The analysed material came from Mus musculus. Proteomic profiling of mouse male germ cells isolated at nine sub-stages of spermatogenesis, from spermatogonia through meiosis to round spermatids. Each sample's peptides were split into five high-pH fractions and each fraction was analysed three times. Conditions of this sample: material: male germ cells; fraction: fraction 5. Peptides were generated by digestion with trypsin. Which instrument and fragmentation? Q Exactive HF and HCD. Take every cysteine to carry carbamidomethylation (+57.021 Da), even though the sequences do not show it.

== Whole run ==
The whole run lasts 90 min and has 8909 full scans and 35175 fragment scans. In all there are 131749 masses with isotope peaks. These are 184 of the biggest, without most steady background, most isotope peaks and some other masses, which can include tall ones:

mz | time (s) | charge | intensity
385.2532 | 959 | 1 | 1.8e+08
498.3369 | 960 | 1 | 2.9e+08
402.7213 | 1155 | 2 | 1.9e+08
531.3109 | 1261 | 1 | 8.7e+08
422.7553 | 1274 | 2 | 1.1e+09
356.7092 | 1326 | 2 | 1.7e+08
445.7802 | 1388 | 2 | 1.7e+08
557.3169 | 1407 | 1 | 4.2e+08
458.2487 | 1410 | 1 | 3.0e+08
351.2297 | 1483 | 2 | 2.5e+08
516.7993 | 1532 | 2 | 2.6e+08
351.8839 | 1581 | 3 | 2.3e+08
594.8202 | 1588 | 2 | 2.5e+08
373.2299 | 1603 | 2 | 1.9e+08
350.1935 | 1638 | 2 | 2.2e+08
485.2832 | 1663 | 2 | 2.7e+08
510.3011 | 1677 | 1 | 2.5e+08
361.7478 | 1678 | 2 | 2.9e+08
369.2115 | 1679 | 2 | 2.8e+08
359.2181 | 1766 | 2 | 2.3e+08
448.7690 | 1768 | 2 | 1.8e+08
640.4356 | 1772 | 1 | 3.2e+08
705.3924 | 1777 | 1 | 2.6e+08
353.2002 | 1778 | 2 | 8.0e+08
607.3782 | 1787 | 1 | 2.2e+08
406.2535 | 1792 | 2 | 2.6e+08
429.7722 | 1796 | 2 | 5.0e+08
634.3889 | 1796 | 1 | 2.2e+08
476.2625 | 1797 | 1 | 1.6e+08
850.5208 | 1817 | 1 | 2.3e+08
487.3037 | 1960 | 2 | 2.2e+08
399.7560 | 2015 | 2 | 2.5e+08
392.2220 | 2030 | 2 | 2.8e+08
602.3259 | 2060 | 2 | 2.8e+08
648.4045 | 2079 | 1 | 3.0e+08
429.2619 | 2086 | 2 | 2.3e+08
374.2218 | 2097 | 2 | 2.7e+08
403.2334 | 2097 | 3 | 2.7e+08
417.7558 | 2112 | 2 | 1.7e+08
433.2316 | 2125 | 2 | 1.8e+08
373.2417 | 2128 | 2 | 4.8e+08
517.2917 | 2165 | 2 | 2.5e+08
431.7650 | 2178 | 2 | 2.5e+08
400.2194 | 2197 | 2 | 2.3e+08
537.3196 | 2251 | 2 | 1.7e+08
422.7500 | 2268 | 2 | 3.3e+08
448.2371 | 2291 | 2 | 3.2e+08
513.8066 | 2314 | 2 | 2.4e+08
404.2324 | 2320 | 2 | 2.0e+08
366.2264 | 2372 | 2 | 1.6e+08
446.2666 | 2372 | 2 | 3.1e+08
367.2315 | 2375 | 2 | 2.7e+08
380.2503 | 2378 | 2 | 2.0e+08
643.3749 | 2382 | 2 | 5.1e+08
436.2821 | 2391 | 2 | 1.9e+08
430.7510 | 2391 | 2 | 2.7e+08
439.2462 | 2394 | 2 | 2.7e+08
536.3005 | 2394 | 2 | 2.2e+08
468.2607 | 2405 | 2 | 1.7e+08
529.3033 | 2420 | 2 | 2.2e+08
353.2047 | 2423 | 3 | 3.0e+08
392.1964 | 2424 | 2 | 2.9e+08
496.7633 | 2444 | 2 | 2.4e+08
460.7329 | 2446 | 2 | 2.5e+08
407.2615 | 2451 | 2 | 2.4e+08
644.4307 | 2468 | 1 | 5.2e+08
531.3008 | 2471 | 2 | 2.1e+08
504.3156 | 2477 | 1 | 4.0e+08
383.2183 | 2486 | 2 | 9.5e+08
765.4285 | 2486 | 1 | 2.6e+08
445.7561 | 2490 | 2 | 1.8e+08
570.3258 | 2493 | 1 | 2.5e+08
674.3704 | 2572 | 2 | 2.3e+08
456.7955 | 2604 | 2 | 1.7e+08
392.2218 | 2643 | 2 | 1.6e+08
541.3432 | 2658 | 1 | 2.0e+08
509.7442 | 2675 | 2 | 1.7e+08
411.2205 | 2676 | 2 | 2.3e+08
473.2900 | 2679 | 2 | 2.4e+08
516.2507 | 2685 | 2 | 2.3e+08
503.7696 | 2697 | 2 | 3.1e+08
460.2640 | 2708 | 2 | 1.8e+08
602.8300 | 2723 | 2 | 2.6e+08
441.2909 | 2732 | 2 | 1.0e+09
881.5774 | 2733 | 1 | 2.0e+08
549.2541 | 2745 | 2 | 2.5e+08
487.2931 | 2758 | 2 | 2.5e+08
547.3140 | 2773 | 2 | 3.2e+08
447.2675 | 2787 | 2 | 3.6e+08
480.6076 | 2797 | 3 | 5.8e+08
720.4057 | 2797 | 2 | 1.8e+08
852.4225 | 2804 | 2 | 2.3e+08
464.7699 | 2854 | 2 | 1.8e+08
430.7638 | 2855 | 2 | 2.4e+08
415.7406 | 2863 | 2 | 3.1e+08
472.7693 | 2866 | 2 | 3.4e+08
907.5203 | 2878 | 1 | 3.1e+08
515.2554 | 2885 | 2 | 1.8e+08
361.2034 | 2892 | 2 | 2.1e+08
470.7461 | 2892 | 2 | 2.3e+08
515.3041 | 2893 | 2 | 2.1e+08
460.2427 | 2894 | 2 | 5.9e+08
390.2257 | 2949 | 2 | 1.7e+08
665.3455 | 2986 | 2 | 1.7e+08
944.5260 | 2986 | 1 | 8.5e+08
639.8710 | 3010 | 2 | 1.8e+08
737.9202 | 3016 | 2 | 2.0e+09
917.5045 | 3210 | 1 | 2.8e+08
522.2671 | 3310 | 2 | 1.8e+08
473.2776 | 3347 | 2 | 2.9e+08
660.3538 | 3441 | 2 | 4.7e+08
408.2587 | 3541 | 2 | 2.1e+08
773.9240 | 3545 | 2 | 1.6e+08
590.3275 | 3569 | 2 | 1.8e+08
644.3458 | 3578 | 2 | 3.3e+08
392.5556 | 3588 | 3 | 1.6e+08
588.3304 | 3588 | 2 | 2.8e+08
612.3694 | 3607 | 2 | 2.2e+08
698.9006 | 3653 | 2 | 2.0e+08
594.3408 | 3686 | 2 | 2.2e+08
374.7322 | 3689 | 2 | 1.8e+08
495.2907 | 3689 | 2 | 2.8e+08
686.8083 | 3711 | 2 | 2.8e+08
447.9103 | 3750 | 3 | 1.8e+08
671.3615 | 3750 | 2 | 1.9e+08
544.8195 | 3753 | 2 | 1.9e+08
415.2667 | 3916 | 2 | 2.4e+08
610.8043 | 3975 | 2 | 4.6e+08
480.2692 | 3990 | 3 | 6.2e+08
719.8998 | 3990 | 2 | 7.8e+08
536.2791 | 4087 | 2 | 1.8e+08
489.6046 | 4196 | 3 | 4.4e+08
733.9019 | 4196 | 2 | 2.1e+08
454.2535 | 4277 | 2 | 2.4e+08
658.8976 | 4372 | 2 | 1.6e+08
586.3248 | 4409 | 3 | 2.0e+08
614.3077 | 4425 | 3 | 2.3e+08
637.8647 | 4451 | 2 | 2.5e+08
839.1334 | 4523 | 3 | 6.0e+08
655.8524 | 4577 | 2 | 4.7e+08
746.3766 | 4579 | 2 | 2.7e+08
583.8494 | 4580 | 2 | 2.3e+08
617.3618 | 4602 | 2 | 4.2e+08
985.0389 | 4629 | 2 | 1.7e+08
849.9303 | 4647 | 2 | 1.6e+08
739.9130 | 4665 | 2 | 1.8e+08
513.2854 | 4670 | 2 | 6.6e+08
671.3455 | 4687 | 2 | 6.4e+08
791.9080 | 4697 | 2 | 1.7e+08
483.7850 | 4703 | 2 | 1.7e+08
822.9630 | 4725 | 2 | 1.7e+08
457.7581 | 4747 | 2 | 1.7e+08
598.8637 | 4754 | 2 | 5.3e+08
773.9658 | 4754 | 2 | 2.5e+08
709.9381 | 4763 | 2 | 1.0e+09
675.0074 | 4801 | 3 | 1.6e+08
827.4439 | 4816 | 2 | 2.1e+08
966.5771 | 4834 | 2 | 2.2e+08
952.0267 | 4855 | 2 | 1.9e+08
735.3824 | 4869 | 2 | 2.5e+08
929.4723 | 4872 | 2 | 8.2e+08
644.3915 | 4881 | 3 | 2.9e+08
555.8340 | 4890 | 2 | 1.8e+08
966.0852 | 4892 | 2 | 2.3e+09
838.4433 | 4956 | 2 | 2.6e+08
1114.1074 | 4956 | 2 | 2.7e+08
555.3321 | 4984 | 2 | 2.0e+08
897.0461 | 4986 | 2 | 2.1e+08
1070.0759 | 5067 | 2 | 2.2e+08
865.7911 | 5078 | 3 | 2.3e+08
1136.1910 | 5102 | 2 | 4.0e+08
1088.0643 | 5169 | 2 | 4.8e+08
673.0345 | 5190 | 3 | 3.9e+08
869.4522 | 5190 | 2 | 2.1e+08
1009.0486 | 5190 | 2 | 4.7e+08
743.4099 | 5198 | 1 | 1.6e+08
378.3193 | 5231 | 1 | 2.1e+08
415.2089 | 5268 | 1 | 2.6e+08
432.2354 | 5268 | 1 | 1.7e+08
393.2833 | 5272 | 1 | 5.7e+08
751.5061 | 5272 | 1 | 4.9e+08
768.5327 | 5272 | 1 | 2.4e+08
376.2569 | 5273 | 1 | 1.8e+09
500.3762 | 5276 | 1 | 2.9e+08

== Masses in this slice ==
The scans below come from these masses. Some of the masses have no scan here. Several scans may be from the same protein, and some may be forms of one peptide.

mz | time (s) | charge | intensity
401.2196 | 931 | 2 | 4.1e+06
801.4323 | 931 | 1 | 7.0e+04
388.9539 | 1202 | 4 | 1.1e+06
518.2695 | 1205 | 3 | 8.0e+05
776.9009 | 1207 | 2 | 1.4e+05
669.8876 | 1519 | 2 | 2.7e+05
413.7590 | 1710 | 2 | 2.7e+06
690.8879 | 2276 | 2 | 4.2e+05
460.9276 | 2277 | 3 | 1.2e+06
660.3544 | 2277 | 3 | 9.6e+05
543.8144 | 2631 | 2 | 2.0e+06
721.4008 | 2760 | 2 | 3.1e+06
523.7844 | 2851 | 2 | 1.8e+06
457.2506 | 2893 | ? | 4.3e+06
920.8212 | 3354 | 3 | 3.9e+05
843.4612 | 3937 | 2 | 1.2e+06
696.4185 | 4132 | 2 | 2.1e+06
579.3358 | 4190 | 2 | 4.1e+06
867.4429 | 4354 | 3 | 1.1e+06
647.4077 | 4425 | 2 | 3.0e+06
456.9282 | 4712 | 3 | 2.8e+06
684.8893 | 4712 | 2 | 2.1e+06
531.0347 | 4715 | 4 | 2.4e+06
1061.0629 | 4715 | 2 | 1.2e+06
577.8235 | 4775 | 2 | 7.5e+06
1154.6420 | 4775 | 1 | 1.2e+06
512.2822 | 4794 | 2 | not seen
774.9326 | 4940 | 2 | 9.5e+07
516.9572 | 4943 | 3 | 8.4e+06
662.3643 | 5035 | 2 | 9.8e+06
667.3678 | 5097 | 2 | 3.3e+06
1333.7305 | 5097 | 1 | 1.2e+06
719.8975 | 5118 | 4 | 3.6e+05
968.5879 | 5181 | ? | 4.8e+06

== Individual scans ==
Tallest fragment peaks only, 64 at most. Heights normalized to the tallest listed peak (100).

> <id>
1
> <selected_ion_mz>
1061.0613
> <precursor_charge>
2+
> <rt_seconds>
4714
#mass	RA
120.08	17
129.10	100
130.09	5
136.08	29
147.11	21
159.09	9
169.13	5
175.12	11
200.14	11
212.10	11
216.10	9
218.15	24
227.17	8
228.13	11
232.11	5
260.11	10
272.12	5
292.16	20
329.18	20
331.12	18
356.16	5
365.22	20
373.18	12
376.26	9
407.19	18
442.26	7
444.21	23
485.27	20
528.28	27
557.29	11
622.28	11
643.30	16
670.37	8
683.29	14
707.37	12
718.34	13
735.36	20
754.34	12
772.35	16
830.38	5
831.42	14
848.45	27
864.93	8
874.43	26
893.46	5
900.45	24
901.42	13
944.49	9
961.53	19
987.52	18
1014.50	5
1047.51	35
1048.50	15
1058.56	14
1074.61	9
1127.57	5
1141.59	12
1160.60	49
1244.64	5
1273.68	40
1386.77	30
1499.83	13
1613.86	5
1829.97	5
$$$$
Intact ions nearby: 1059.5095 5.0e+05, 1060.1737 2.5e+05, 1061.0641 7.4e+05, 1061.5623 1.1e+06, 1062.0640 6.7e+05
Sequence: YKDTNLLILFKEDYFAK, probability 99%
Protein: Lupus La protein homolog (Ssb, P32067)
Fragment ions:
y1	147.11
y2	218.15
y3	365.22
y4	528.28
y5	643.30
y6	772.35
y7	900.45
y8	1047.51
y9	1160.60
y10	1273.68
y11	1386.77
y12	1499.83
y15	1829.97
b2	292.16
b3	407.19
b5	622.28
b6	735.36
b7	848.45
b8	961.53
b9	1074.61
y1-H2O	129.10
y1-NH3	130.09
y2-H2O	200.14
y6-H2O	754.34
b6-NH3	718.34
b7-NH3	831.42
a6	707.37
internal TN	216.10
internal LL	227.17
internal NL	228.13
internal TNL	329.18
internal DTN	331.12
internal TNLL	442.26
internal DTNL	444.21
Imm-F	120.08
Imm-Y	136.08

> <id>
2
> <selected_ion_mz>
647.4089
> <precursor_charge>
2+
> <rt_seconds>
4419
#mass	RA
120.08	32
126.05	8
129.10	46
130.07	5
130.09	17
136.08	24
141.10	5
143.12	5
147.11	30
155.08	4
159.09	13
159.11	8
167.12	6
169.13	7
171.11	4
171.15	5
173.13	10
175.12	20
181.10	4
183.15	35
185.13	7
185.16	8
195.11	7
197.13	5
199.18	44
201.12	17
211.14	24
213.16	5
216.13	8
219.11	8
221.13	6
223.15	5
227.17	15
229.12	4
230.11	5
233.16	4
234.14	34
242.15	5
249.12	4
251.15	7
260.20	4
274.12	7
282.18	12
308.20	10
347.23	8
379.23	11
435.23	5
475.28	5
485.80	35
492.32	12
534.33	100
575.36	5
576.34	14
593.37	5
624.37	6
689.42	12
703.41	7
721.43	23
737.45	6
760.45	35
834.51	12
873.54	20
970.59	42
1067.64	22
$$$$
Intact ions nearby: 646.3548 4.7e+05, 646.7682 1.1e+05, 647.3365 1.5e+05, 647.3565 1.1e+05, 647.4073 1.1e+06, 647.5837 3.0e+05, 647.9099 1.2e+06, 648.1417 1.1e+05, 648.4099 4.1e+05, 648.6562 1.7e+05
Sequence: ILPPLALTQISK, probability 99%
Protein: Predicted gene, 61617 (Gm61617, A0ABA7IXC7)
Fragment ions:
y1	147.11
y2	234.14
y3	347.23
y4	475.28
y5	576.34
y6	689.42
y7	760.45
y8	873.54
y9	970.59
y9^2+	485.80
y10	1067.64
y10^2+	534.33
b2	227.17
y1-H2O	129.10
y1-NH3	130.09
y2-H2O	216.13
a2	199.18
internal PP-CO	167.12
internal IS-CO	173.13
internal LP-CO	183.15
internal LA	185.13
internal PP	195.11
internal IS	201.12
internal LP	211.14
internal TQ	230.11
internal QI	242.15
internal PLA	282.18
internal LPP	308.20
internal PPLA	379.23
internal PPLAL	492.32
internal PPLALT	593.37
internal PLALTQ	624.37

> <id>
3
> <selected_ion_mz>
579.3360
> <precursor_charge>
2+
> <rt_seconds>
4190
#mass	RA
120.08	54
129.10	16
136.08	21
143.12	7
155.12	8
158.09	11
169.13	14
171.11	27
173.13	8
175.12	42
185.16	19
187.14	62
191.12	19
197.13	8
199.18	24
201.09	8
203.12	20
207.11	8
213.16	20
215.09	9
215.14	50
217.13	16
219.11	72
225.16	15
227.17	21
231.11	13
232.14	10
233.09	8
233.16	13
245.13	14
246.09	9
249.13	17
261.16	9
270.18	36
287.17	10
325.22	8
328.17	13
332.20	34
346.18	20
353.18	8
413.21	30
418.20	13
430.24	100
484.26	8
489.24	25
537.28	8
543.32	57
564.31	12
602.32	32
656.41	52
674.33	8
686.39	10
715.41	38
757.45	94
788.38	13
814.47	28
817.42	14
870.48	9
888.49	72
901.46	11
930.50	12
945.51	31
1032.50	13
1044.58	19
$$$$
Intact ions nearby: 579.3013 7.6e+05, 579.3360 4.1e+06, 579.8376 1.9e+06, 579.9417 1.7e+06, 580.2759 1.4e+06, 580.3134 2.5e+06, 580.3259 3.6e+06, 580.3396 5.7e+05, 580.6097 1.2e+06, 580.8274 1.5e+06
Sequence: LGVMTLLPASR, probability 99%
Protein: a variant or close relative of Liprin-alpha 1 (Ppfia1, B8QI33)
Fragment ions:
y1	175.12
y4	430.24
y5	543.32
y6	656.41
y7	757.45
y8	888.49
y10	1044.58
b2	171.11
b3	270.18
y1-NH3	158.09
y4-NH3	413.21
y8-H2O	870.48
b5-H2O	484.26
a2	143.12
internal MTL-H2O	328.17
internal MTL	346.18
Another precursor seems to contribute: MNAEFIMLNHFSQR (3+, m/z 579.94): b2 246.09, y4 537.28, y5 674.33, y6 788.38, y7 901.46, y8 1032.50

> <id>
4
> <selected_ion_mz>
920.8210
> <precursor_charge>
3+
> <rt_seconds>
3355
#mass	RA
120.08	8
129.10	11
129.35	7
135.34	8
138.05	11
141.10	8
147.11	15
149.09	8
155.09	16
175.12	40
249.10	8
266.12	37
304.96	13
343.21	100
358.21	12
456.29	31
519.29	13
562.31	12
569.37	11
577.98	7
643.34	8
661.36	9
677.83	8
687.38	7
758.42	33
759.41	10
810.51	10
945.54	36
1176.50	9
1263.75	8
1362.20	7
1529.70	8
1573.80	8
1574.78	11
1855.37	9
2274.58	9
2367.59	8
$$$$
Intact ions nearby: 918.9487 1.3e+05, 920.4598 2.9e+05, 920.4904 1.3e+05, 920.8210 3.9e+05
Sequence: APAPPQPVPPASSQGPNNNQQLLLPAR as its M+1 isotope, probability 90%
Protein: Predicted gene, 61617 (Gm61617, A0ABA7IXC7)
Fragment ions:
y1	175.12
y3	343.21
y4	456.29
y5	569.37
y7	810.51
b6	562.31
b8	758.42
a2	141.10
internal PPQPV	519.29

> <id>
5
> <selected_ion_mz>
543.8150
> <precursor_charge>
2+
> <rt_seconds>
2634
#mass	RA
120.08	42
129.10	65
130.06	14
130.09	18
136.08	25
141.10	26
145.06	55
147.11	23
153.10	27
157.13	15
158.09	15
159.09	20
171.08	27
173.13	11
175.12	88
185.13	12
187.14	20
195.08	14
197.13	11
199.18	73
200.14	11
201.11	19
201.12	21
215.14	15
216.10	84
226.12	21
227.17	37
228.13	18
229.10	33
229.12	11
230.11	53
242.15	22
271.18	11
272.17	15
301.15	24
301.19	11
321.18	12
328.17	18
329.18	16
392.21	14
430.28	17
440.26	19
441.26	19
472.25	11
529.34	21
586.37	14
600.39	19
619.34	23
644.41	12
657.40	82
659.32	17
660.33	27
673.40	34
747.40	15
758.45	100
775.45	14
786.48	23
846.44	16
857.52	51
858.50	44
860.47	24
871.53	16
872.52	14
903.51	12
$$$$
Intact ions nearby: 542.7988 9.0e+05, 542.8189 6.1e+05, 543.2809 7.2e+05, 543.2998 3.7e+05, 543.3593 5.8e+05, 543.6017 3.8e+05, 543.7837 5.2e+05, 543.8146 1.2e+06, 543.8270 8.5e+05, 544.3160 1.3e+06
Sequence: SGALTGAVLAAR, probability 99%
Protein: Mitochondrial import inner membrane translocase subunit Tim17-B (Timm17b, Q9Z0V7)
Fragment ions:
y1	175.12
y4	430.28
y5	529.34
y7	657.40
y8	758.45
y9	871.53
b2	145.06
b3	216.10
b4	329.18
y1-NH3	158.09
a4	301.19
internal GAV	228.13
internal TGA	230.11
internal GAL	242.15

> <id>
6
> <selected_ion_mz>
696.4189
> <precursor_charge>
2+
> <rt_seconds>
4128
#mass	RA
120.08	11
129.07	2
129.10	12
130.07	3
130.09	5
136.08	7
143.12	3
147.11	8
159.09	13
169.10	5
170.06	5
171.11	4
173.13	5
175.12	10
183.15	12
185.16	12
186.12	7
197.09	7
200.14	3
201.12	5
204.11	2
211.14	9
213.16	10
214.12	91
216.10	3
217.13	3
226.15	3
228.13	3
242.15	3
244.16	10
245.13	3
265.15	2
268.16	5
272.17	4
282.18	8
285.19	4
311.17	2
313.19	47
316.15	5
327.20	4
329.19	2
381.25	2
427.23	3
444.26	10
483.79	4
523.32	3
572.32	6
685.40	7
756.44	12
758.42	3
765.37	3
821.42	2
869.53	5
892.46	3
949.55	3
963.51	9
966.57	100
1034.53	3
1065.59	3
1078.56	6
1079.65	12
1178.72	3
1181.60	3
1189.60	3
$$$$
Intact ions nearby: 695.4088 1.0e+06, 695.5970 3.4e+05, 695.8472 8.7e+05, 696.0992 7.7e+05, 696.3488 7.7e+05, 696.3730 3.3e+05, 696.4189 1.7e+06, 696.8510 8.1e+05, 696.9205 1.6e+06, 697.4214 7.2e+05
Sequence: VNVLPLALQPTAR, probability 99%
Protein: Predicted gene, 61617 (Gm61617, A0ABA7IXC7)
Fragment ions:
y1	175.12
y4	444.26
y5	572.32
y6	685.40
y7	756.44
y8	869.53
y9	966.57
y9^2+	483.79
y10	1079.65
y11	1178.72
b2	214.12
b3	313.19
b5	523.32
y3-H2O	329.19
y4-NH3	427.23
y9-NH3	949.55
b2-NH3	197.09
a2	186.12
a3	285.19
internal VL-CO	185.16
internal VL	213.16
internal LQ	242.15
internal PLA	282.18
internal NVL	327.20
Another precursor seems to contribute: LPFAAAQIGNSFR (2+, m/z 696.37): b2 211.14, y7 821.42, y8 892.46, y10 1034.53, y11 1181.60

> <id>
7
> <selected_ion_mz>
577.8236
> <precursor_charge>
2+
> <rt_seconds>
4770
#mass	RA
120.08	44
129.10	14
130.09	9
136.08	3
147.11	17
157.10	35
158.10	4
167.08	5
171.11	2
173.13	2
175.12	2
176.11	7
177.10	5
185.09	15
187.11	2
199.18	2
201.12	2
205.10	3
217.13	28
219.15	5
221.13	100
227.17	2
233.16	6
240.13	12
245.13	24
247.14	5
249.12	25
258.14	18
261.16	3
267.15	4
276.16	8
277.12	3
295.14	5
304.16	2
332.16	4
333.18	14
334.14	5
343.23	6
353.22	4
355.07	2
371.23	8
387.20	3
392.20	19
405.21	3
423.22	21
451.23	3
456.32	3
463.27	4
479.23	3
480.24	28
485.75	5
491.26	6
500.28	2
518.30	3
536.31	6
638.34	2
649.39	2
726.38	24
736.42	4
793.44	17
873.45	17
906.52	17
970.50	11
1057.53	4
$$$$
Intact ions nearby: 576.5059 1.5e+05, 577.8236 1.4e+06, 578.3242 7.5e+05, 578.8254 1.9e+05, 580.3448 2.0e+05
Sequence: TFLGSLIFEK, probability 99%
Protein: Serine/threonine-protein kinase 31 (Stk31, Q99MW1)
Fragment ions:
y1	147.11
y2	276.16
y3	423.22
y4	536.31
y5	649.39
y6	736.42
y7	793.44
y8	906.52
b2	249.12
y1-H2O	129.10
y1-NH3	130.09
y2-H2O	258.14
y3-H2O	405.21
y4-H2O	518.30
a2	221.13
internal LG	171.11
internal SL-CO	173.13
internal LI-CO	199.18
internal SL	201.12
internal LI	227.17
internal FL-CO	233.16
internal FL	261.16
internal FE	277.12
internal LGSL	371.23
Imm-F	120.08

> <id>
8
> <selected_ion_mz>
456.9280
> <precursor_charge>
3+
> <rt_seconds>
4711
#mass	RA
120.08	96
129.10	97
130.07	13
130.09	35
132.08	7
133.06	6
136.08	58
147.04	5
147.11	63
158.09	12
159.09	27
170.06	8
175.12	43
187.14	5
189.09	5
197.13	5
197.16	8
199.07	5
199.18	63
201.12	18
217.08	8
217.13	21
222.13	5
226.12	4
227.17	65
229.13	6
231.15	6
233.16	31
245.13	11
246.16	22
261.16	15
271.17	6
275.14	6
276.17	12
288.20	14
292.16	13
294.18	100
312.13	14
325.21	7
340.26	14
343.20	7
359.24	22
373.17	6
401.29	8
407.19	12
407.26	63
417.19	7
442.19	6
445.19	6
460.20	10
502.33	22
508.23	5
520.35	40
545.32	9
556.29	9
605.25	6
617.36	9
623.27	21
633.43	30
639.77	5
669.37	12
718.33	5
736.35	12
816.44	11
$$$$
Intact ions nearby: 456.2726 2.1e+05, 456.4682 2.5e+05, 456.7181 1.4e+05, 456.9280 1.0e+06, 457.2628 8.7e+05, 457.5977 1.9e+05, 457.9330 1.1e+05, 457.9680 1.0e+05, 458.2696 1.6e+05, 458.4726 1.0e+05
Against scan 1, this peptide measures about 752.35 Da lighter. Shared peaks include that scan's b2, b3 and y1.
Sequence: YKDTN[Deamidated]LLILFK, probability 99%
Protein: Lupus La protein homolog (Ssb, P32067)
Fragment ions:
y1	147.11
y2	294.18
y3	407.26
y4	520.35
y5	633.43
b2	292.16
b3	407.19
b4	508.23
b5	623.27
b5^2+	312.13
b6	736.35
y1-H2O	129.10
y1-NH3	130.09
y2-H2O	276.17
y4-H2O	502.33
b2-NH3	275.14
b5-H2O	605.25
internal DT-CO	189.09
internal DT-H2O	199.07
internal LL-CO	199.18
internal DT	217.08
internal LL	227.17
internal LF-CO	233.16
internal LF	261.16
internal LLI	340.26
internal DTN[Deamidated]L	445.19
internal KDTN[Deamidated]	460.20
Imm-F	120.08
Imm-Y	136.08

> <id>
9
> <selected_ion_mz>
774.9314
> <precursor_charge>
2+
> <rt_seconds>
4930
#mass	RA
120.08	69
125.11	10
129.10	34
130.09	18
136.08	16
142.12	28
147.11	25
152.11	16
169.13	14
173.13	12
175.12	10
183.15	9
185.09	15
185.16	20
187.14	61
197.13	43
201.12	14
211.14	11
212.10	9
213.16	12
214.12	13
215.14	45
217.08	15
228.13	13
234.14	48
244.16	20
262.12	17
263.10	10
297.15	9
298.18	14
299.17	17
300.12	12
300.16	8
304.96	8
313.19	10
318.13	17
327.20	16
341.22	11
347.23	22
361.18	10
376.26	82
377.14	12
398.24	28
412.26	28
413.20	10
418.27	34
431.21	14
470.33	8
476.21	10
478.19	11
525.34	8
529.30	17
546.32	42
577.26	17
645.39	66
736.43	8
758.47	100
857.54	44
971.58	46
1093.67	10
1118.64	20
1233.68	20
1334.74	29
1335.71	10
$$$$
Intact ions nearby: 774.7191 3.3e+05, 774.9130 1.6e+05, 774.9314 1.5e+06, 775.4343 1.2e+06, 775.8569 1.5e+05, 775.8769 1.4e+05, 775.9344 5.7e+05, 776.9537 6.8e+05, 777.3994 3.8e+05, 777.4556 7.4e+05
Sequence: LTTDFNVIVQALSK, probability 99%
Protein: Lupus La protein homolog (Ssb, P32067)
Fragment ions:
y1	147.11
y2	234.14
y3	347.23
y4	418.27
y5	546.32
y6	645.39
y7	758.47
y8	857.54
y9	971.58
y10	1118.64
y11	1233.68
y12	1334.74
b2	215.14
b4	431.21
y1-H2O	129.10
y1-NH3	130.09
y5-NH3	529.30
b2-H2O	197.13
b3-H2O	298.18
b4-H2O	413.20
a2	187.14
internal LS-CO	173.13
internal VI-CO	185.16
internal LS	201.12
internal VI	213.16
internal NV	214.12
internal TD	217.08
internal VQ	228.13
internal FN	262.12
internal DF	263.10
internal VQA	299.17
internal TTD-H2O	300.12
internal QAL	313.19
internal TTD	318.13
internal NVI	327.20
internal IVQ	341.22
internal FNV	361.18
internal DFN	377.14
internal IVQA	412.26
internal DFNV	476.21
internal TDFN	478.19
Imm-F	120.08

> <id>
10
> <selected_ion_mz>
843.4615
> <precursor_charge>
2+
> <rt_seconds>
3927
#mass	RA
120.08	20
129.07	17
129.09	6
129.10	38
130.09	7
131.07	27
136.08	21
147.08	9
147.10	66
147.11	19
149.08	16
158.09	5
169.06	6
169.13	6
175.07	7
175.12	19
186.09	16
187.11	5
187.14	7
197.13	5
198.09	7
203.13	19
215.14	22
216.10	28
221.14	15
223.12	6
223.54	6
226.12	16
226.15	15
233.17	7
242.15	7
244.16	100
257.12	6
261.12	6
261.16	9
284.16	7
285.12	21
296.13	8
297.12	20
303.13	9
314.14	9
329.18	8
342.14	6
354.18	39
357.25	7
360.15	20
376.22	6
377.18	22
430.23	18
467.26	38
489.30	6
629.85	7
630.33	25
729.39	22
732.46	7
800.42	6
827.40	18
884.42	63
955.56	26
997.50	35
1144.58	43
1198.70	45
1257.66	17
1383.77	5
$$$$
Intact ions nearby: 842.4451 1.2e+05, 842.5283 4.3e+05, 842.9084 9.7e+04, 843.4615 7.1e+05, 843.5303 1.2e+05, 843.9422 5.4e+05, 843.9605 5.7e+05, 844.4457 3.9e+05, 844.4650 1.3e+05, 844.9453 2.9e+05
Sequence: SSQGQPQQIYVLIPK, probability 99%
Protein: Predicted gene, 61617 (Gm61617, A0ABA7IXC7)
Fragment ions:
y1	147.11
y2	244.16
y3	357.25
y6	732.46
y10	1198.70
b2	175.07
b3	303.13
b4	360.15
y1-H2O	129.10
y1-NH3	130.09
y2-H2O	226.15
b3-H2O	285.12
b4-H2O	342.14
a2	147.08
internal QGQ	314.14
internal QPQ	354.18
internal IYV	376.22
internal PQQI	467.26
internal IYVL	489.30
internal PQQIYV	729.39
Imm-Y	136.08

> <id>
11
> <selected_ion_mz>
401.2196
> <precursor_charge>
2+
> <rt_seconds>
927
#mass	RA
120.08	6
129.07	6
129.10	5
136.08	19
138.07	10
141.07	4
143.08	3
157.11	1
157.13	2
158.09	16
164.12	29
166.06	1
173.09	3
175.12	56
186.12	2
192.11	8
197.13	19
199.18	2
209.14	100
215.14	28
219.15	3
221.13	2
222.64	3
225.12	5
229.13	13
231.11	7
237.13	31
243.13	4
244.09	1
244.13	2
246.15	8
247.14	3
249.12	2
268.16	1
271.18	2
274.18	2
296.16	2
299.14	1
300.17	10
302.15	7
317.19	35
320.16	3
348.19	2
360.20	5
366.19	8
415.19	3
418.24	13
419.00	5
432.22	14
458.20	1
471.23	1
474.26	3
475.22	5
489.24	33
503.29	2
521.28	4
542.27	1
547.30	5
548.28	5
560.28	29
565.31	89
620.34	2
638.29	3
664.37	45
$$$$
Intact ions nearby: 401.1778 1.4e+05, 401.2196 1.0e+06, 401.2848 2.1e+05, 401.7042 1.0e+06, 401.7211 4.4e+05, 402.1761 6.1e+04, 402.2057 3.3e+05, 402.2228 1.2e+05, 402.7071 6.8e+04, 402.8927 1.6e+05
Sequence: HVFTAAR, probability 99%
Protein: Lupus La protein homolog (Ssb, P32067)
Fragment ions:
y1	175.12
y2	246.15
y3	317.19
y4	418.24
y5	565.31
y6	664.37
b2	237.13
y1-H2O	157.11
y1-NH3	158.09
y2-NH3	229.13
y3-NH3	300.17
y5-H2O	547.30
y5-NH3	548.28
b3-H2O	366.19
a2	209.14
internal AA	143.08
internal TA	173.09
internal VF-CO	219.15
internal FT-CO	221.13
internal FT-H2O	231.11
internal TAA	244.13
internal VF	247.14
internal FT	249.12
internal FTA-H2O	302.15
internal FTA	320.16
internal VFT	348.19
Imm-F	120.08

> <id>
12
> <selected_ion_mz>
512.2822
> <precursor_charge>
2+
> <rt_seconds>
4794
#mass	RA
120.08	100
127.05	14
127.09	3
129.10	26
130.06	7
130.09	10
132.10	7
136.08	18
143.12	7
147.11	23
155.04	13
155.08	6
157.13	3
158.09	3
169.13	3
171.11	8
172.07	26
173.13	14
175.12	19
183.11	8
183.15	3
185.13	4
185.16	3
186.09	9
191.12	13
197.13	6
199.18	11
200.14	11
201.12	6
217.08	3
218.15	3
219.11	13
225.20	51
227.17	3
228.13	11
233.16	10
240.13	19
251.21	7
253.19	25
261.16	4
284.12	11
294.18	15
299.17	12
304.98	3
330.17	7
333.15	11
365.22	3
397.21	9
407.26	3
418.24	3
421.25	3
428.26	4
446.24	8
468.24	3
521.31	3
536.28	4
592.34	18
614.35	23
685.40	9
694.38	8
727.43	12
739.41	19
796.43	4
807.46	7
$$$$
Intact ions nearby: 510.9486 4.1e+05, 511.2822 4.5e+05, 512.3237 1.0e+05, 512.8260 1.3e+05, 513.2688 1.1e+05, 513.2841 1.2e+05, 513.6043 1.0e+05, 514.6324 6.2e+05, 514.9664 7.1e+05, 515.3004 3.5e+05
Sequence: GNIFANLFK, probability 99%
Protein: ADP-ribosylation factor 1 (Arf1, P84078)
Fragment ions:
y1	147.11
y2	294.18
y3	407.26
y4	521.31
y4^2+	261.16
y5	592.34
y6	739.41
b2	172.07
y1-H2O	129.10
y1-NH3	130.09
y7-NH3^2+	418.24
b2-NH3	155.04
internal ANL	299.17
internal FAN	333.15
internal NIFA	446.24
Imm-F	120.08

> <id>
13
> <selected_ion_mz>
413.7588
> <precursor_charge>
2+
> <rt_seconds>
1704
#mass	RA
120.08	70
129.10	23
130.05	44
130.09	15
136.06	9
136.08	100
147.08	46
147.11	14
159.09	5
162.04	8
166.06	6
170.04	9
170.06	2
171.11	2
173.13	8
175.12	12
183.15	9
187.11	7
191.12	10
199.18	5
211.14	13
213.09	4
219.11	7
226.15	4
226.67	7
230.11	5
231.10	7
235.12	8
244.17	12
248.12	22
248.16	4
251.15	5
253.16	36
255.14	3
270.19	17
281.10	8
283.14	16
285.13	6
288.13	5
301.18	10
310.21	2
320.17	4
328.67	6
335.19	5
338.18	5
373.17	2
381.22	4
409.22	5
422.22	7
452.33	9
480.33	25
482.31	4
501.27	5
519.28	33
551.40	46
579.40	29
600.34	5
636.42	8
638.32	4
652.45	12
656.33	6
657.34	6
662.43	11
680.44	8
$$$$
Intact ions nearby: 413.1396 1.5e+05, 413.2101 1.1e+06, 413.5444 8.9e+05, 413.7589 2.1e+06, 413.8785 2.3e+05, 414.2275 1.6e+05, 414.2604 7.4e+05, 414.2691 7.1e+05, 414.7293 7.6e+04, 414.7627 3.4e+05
Sequence: IRPIAEK, probability 75%
Protein: Lysine-specific demethylase 5C (Kdm5c, P41230) (or a close relative), if the peptide is right
Fragment ions:
y1	147.11
b2	270.19
b4	480.33
y1-H2O	129.10
y1-NH3	130.09
b2-NH3	253.16
a4	452.33
Another precursor seems to contribute: YFASIHPSSTK (3+, m/z 413.21): y2 248.16, y3 335.19, y4 422.22, y5 519.28, y6 656.33

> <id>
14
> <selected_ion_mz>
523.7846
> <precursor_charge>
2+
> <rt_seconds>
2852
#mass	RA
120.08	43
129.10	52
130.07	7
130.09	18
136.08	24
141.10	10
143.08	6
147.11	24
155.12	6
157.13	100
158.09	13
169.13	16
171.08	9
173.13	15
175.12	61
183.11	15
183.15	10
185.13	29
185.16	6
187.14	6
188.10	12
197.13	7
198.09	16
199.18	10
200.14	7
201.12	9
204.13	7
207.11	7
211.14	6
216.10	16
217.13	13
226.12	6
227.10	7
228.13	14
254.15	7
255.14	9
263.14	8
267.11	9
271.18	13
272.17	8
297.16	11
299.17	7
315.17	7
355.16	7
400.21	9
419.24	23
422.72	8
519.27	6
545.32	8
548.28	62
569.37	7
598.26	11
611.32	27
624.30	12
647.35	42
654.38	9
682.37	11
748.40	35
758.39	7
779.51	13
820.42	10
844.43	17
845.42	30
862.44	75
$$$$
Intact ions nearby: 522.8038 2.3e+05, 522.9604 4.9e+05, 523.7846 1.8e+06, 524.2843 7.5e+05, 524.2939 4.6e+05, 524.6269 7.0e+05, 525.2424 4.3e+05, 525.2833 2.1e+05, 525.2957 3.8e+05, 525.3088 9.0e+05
Sequence: QLGVTEMLR, probability 90%; alternatively QLGTVEMLR, probability 5%
Protein: Tubulin polyglutamylase complex subunit 1 (Tpgs1, Q99MS8)
Fragment ions (first sequence):
y1	175.12
y3	419.24
y4	548.28
y6	748.40
b3	299.17
y1-NH3	158.09
a3	271.18

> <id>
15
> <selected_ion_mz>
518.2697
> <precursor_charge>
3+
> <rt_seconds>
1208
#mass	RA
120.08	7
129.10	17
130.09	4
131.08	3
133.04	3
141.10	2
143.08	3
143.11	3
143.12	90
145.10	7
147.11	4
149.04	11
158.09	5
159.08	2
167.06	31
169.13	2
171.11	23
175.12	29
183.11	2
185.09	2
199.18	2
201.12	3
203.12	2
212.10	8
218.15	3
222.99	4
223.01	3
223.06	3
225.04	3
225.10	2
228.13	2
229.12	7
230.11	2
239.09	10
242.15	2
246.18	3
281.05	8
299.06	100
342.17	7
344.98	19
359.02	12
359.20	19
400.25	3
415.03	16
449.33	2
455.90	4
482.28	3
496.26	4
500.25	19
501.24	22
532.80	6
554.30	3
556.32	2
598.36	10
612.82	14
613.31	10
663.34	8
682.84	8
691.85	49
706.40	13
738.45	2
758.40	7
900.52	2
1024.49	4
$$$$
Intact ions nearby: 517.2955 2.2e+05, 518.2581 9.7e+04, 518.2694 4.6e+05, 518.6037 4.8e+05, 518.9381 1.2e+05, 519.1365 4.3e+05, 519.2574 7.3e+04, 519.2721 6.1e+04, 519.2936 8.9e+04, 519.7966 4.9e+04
Sequence: GLGTCTTRPIHPSR, probability 99%
Protein: NIF3-like protein 1 (Nif3l1, Q9EQ80)
Fragment ions:
y1	175.12
y3	359.20
y4	496.26
y6	706.40
y8^2+	482.28
y9^2+	532.80
y10^2+	612.82
y11^2+	663.34
y12^2+	691.85
b2	171.11
b3	228.13
y1-NH3	158.09
y3-NH3	342.17
y12-H2O^2+	682.84
a2	143.12
internal GT-CO	131.08
internal GT	159.08
internal PS	185.09
Imm-C(cam)	133.04

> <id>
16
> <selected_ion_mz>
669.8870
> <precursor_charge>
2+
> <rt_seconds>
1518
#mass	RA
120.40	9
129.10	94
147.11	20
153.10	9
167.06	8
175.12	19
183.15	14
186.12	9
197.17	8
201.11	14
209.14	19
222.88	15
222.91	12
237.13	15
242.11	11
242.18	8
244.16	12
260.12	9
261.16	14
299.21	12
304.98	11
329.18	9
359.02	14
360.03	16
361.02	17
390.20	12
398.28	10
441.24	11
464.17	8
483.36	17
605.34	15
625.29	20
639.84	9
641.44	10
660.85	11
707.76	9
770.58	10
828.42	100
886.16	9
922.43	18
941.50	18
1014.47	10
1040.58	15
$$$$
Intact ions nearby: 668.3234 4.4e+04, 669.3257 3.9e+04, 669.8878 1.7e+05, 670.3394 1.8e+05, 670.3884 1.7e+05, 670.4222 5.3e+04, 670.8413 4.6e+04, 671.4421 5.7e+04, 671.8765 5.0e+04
Sequence: KAVVLPGGNATSPK, probability 90%
Protein: Zinc finger protein 687 (Znf687, Q9D2D7)
Fragment ions:
y1	147.11
y2	244.16
y9	828.42
y10	941.50
y11	1040.58
b3	299.21
b4	398.28
y1-H2O	129.10
internal ATS-H2O	242.11
internal ATS	260.12

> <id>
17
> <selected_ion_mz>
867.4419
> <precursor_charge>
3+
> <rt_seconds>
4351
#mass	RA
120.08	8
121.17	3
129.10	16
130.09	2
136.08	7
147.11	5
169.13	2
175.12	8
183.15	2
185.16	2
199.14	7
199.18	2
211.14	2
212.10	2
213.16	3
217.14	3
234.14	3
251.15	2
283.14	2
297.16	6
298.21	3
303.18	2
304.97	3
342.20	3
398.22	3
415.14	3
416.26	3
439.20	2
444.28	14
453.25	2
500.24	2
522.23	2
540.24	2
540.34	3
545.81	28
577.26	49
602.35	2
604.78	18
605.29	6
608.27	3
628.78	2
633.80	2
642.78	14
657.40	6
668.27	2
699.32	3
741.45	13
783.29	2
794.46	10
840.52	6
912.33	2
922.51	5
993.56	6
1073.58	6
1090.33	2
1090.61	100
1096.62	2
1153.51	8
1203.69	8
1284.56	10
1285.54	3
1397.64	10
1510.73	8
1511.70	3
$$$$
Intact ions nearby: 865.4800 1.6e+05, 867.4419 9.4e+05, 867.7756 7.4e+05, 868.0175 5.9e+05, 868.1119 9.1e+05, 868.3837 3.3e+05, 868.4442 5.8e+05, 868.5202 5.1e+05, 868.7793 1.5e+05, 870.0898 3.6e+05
Sequence: unassigned

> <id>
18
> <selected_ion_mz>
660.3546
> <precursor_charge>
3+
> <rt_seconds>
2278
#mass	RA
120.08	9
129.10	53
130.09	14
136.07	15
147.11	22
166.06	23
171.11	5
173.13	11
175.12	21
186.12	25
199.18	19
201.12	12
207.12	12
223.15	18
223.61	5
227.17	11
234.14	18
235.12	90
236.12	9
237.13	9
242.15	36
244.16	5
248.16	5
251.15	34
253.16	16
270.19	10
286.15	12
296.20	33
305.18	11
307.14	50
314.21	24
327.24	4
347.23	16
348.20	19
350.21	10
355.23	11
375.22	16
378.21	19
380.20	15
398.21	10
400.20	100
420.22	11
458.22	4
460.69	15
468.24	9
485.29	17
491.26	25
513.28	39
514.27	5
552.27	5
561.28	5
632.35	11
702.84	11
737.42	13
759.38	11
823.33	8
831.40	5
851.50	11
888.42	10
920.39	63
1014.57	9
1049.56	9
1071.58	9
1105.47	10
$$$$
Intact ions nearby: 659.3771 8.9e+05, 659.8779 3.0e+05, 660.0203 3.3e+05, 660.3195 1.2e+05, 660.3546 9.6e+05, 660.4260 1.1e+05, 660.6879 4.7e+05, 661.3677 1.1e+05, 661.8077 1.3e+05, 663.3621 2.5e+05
Sequence: IIPHIVTVGKPGTQCSDR as its M+1 isotope, probability 75%
Protein: Predicted gene, 61617 (Gm61617, A0ABA7IXC7), if the peptide is right
Fragment ions:
y1	175.12
y7	823.33
y8	920.39
y8^2+	460.69
y13^2+	702.84
y14^2+	759.38
y15^3+	552.27
b2	227.17
a2	199.18

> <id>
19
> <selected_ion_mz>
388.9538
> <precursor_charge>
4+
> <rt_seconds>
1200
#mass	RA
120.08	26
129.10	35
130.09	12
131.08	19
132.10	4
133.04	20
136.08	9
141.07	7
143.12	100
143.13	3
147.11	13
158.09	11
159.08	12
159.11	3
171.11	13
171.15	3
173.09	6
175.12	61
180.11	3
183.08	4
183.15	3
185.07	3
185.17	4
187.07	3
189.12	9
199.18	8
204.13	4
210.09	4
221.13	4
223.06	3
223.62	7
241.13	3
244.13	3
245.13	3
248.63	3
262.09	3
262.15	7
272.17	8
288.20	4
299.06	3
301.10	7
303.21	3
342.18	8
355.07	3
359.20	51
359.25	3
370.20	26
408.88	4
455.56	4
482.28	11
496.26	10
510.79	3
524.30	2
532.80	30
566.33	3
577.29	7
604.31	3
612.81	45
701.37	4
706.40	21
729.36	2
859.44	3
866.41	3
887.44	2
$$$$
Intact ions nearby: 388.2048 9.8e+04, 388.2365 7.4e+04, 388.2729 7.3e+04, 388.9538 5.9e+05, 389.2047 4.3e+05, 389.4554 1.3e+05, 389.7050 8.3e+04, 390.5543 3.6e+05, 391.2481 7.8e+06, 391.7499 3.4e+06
Same neutral mass as scan 15, in a different charge state and at about the same time. The peaks in common include scan 15's b2, y1, y3, y4, y6, y8^2+, y9^2+ and y10^2+.
Sequence: GLGTCTTRPIHPSR, probability 99%
Protein: NIF3-like protein 1 (Nif3l1, Q9EQ80)
Fragment ions:
y1	175.12
y2	262.15
y3	359.20
y3^2+	180.11
y4	496.26
y4^2+	248.63
y6	706.40
y8^2+	482.28
y9^2+	532.80
y10^2+	612.81
y10^3+	408.88
b2	171.11
y1-NH3	158.09
y2-NH3	245.13
y3-NH3	342.18
y10-NH3^2+	604.31
a2	143.12
internal GT-CO	131.08
internal GT-H2O	141.07
internal GT	159.08
internal TC	262.09
Imm-C(cam)	133.04

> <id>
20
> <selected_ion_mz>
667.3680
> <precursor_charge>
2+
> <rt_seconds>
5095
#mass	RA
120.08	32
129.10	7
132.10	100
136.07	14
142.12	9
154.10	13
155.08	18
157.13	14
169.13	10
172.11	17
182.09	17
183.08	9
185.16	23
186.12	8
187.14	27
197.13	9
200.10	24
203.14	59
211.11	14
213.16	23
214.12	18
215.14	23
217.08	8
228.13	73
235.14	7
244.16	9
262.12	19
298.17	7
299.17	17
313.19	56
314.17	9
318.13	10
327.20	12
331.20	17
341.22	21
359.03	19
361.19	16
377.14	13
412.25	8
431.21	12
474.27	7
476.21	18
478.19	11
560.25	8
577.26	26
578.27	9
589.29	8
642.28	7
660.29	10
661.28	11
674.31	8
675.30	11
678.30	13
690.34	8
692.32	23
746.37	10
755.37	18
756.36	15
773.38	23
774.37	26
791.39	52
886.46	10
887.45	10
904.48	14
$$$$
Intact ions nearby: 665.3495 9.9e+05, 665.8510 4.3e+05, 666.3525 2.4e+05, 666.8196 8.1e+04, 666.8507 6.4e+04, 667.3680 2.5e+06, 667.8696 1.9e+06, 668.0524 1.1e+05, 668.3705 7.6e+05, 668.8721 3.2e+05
Compared with scan 9, this peptide measures about 215.13 Da lighter. Shared peaks include that scan's b2 and b4. Moved by the same mass: scan 9's y3 to 132.10 (y1 here), y4 to 203.14 (y2 here), y5 to 331.20 (y3 here).
Sequence: LTTDFNVIVQAL, probability 99%
Protein: Lupus La protein homolog (Ssb, P32067)
Fragment ions:
y1	132.10
y2	203.14
y3	331.20
b2	215.14
b4	431.21
b6	692.32
b7	791.39
b8	904.48
y3-H2O	313.19
y3-NH3	314.17
y4-H2O	412.25
b2-H2O	197.13
b3-H2O	298.17
b6-H2O	674.31
b6-NH3	675.30
b7-H2O	773.38
b7-NH3	774.37
b8-H2O	886.46
b8-NH3	887.45
a2	187.14
internal QA-CO	172.11
internal VI-CO	185.16
internal NV-CO	186.12
internal QA	200.10
internal VI	213.16
internal NV	214.12
internal TD	217.08
internal VQ	228.13
internal FN	262.12
internal VQA	299.17
internal TTD	318.13
internal NVI	327.20
internal IVQ	341.22
internal FNV	361.19
internal DFN	377.14
internal FNVI	474.27
internal DFNV	476.21
internal TDFN	478.19
Imm-F	120.08

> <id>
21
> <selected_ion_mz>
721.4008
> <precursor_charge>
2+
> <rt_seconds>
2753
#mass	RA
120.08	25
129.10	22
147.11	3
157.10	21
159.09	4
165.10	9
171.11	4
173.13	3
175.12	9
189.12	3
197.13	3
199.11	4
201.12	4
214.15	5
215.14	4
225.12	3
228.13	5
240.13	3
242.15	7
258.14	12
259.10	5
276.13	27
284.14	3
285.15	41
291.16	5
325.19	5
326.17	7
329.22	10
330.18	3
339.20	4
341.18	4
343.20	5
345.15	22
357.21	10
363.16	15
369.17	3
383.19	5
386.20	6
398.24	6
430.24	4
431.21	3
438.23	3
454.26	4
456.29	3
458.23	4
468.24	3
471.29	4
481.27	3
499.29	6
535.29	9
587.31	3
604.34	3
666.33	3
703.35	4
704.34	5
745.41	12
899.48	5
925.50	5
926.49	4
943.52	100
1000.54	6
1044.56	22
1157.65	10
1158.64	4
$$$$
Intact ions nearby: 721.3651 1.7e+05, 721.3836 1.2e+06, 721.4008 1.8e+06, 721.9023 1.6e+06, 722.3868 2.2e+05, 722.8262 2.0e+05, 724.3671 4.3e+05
Sequence: GVQLTPTPTSVVSR, probability 90%
Protein: Predicted gene, 61617 (Gm61617, A0ABA7IXC7)
Fragment ions:
y1	175.12
y7	745.41
y9	943.52
y10	1044.56
y11	1157.65
b2	157.10
b3	285.15
b4	398.24
b5	499.29
y9-H2O	925.50
y9-NH3	926.49
b5-H2O	481.27
a2	129.10
internal TP-CO	171.11
internal LT-H2O	197.13
internal TP	199.11
internal QL-CO	214.15
internal LT	215.14
internal VQ	228.13
internal QL	242.15
internal QLT-H2O	325.19
internal QLT	343.20

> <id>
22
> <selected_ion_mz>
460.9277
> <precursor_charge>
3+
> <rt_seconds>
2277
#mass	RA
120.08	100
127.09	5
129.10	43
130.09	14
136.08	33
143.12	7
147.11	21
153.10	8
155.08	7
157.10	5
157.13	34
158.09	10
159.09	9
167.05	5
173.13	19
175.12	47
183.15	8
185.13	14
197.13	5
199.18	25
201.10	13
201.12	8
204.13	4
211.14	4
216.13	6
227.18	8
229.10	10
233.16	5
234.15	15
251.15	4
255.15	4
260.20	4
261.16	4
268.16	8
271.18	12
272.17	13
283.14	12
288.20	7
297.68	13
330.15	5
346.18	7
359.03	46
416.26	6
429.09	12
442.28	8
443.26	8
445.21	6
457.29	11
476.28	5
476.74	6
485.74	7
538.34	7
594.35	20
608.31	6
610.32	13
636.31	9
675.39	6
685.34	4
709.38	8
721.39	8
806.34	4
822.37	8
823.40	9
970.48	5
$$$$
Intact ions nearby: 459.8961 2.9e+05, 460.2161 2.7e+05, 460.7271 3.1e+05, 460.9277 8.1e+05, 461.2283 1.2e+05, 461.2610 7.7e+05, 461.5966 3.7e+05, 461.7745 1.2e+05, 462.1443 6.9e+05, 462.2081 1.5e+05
Sequence: TSQIYLHHILR, probability 99%
Protein: Guanine nucleotide exchange factor subunit RIC1 (Ric1, Q69ZJ7)
Fragment ions:
y1	175.12
y2	288.20
y4	538.34
y5	675.39
y7^2+	476.28
y1-NH3	158.09
y2-NH3	271.18
y4-NH3^2+	261.16
Imm-Y	136.08

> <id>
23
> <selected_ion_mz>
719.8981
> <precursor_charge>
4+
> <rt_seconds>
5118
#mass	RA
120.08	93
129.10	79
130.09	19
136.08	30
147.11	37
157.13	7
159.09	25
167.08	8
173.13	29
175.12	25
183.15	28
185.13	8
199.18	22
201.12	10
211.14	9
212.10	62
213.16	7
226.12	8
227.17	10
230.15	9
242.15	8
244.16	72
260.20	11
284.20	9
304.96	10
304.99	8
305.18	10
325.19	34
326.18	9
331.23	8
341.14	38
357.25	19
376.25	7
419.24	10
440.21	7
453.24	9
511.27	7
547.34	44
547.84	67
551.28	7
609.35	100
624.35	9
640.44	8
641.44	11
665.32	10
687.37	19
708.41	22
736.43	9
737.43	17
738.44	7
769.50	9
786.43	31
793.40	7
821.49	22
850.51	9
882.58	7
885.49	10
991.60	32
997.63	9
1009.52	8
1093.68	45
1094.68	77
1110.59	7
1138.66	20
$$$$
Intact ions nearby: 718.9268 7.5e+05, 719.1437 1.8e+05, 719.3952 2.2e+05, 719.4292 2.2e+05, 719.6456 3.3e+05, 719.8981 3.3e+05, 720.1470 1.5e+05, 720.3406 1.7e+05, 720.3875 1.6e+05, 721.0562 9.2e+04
Sequence: TKELGSAVVPQDPLNWFGILVPHSLR as its M+3 isotope, probability 90%
Protein: Vacuolar ATPase assembly protein VMA22 (Vma22, Q8VE99)
Fragment ions:
y1	175.12
y5	609.35
y5^2+	305.18
y6	708.41
y7	821.49
y9	991.60
y10	1138.66
b2	230.15
b7	687.37
b8	786.43
b9	885.49
internal GIL	284.20
internal VPQ	325.19
internal PQD	341.14
internal VPQD	440.21
internal PQDPL	551.28
internal PQDPLN	665.32
Imm-F	120.08
Imm-W	159.09

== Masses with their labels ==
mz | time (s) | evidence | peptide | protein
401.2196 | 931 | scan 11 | HVFTAAR | Ssb
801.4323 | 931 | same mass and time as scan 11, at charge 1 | HVFTAAR | Ssb
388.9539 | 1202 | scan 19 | GLGTCTTRPIHPSR | Nif3l1
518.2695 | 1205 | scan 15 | GLGTCTTRPIHPSR | Nif3l1
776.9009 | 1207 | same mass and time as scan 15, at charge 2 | GLGTCTTRPIHPSR | Nif3l1
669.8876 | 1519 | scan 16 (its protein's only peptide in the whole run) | KAVVLPGGNATSPK | Znf687 (rests on one peptide)
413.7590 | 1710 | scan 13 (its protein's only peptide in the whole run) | IRPIAEK (uncertain) | Kdm5c (or a close relative), if the peptide is right (rests on one peptide)
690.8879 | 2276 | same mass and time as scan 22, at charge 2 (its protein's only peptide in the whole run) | TSQIYLHHILR | Ric1 (rests on one peptide)
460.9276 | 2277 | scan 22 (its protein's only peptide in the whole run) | TSQIYLHHILR | Ric1 (rests on one peptide)
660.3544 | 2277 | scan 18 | IIPHIVTVGKPGTQCSDR as its M+1 isotope (uncertain) | Predicted gene, 61617 (A0ABA7IXC7), if the peptide is right
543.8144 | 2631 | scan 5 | SGALTGAVLAAR | Timm17b
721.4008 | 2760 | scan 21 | GVQLTPTPTSVVSR | Predicted gene, 61617 (A0ABA7IXC7)
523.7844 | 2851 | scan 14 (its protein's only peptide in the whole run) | QLGVTEMLR | Tpgs1 (rests on one peptide)
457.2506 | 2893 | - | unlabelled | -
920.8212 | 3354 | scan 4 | APAPPQPVPPASSQGPNNNQQLLLPAR as its M+1 isotope | Predicted gene, 61617 (A0ABA7IXC7)
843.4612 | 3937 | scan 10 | SSQGQPQQIYVLIPK | Predicted gene, 61617 (A0ABA7IXC7)
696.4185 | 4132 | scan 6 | VNVLPLALQPTAR | Predicted gene, 61617 (A0ABA7IXC7)
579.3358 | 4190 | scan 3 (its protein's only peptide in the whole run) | LGVMTLLPASR | a variant or close relative of Ppfia1 (rests on one peptide)
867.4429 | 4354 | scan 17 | unlabelled | -
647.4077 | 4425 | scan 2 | ILPPLALTQISK | Predicted gene, 61617 (A0ABA7IXC7)
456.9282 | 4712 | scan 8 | YKDTN[Deamidated]LLILFK | Ssb
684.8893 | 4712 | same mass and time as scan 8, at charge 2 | YKDTN[Deamidated]LLILFK | Ssb
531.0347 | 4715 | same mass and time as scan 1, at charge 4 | YKDTNLLILFKEDYFAK | Ssb
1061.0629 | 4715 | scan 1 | YKDTNLLILFKEDYFAK | Ssb
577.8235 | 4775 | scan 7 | TFLGSLIFEK | Stk31
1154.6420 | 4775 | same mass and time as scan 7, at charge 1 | TFLGSLIFEK | Stk31
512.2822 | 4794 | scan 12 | GNIFANLFK | Arf1
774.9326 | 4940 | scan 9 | LTTDFNVIVQALSK | Ssb
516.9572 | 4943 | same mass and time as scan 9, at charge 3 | LTTDFNVIVQALSK | Ssb
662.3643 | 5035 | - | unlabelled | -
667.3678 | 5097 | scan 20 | LTTDFNVIVQAL | Ssb
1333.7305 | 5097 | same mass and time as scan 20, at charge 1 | LTTDFNVIVQAL | Ssb
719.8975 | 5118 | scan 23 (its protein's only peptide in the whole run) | TKELGSAVVPQDPLNWFGILVPHSLR as its M+3 isotope | Vma22 (rests on one peptide)
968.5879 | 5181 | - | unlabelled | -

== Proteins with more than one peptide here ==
- Scans 1, 8, 9, 11 and 20: 5 peptides of Lupus La protein homolog (Ssb, P32067). These scans cover residues 61-74, 175-191 and 343-349 of its 415 residues.
- Scans 2, 4, 6, 10 and 21: 5 peptides of Predicted gene, 61617 (Gm61617, A0ABA7IXC7). These scans cover residues 568-579, 611-623, 727-741, 748-774 and 794-807 of its 885 residues. Scan 18 may belong here too.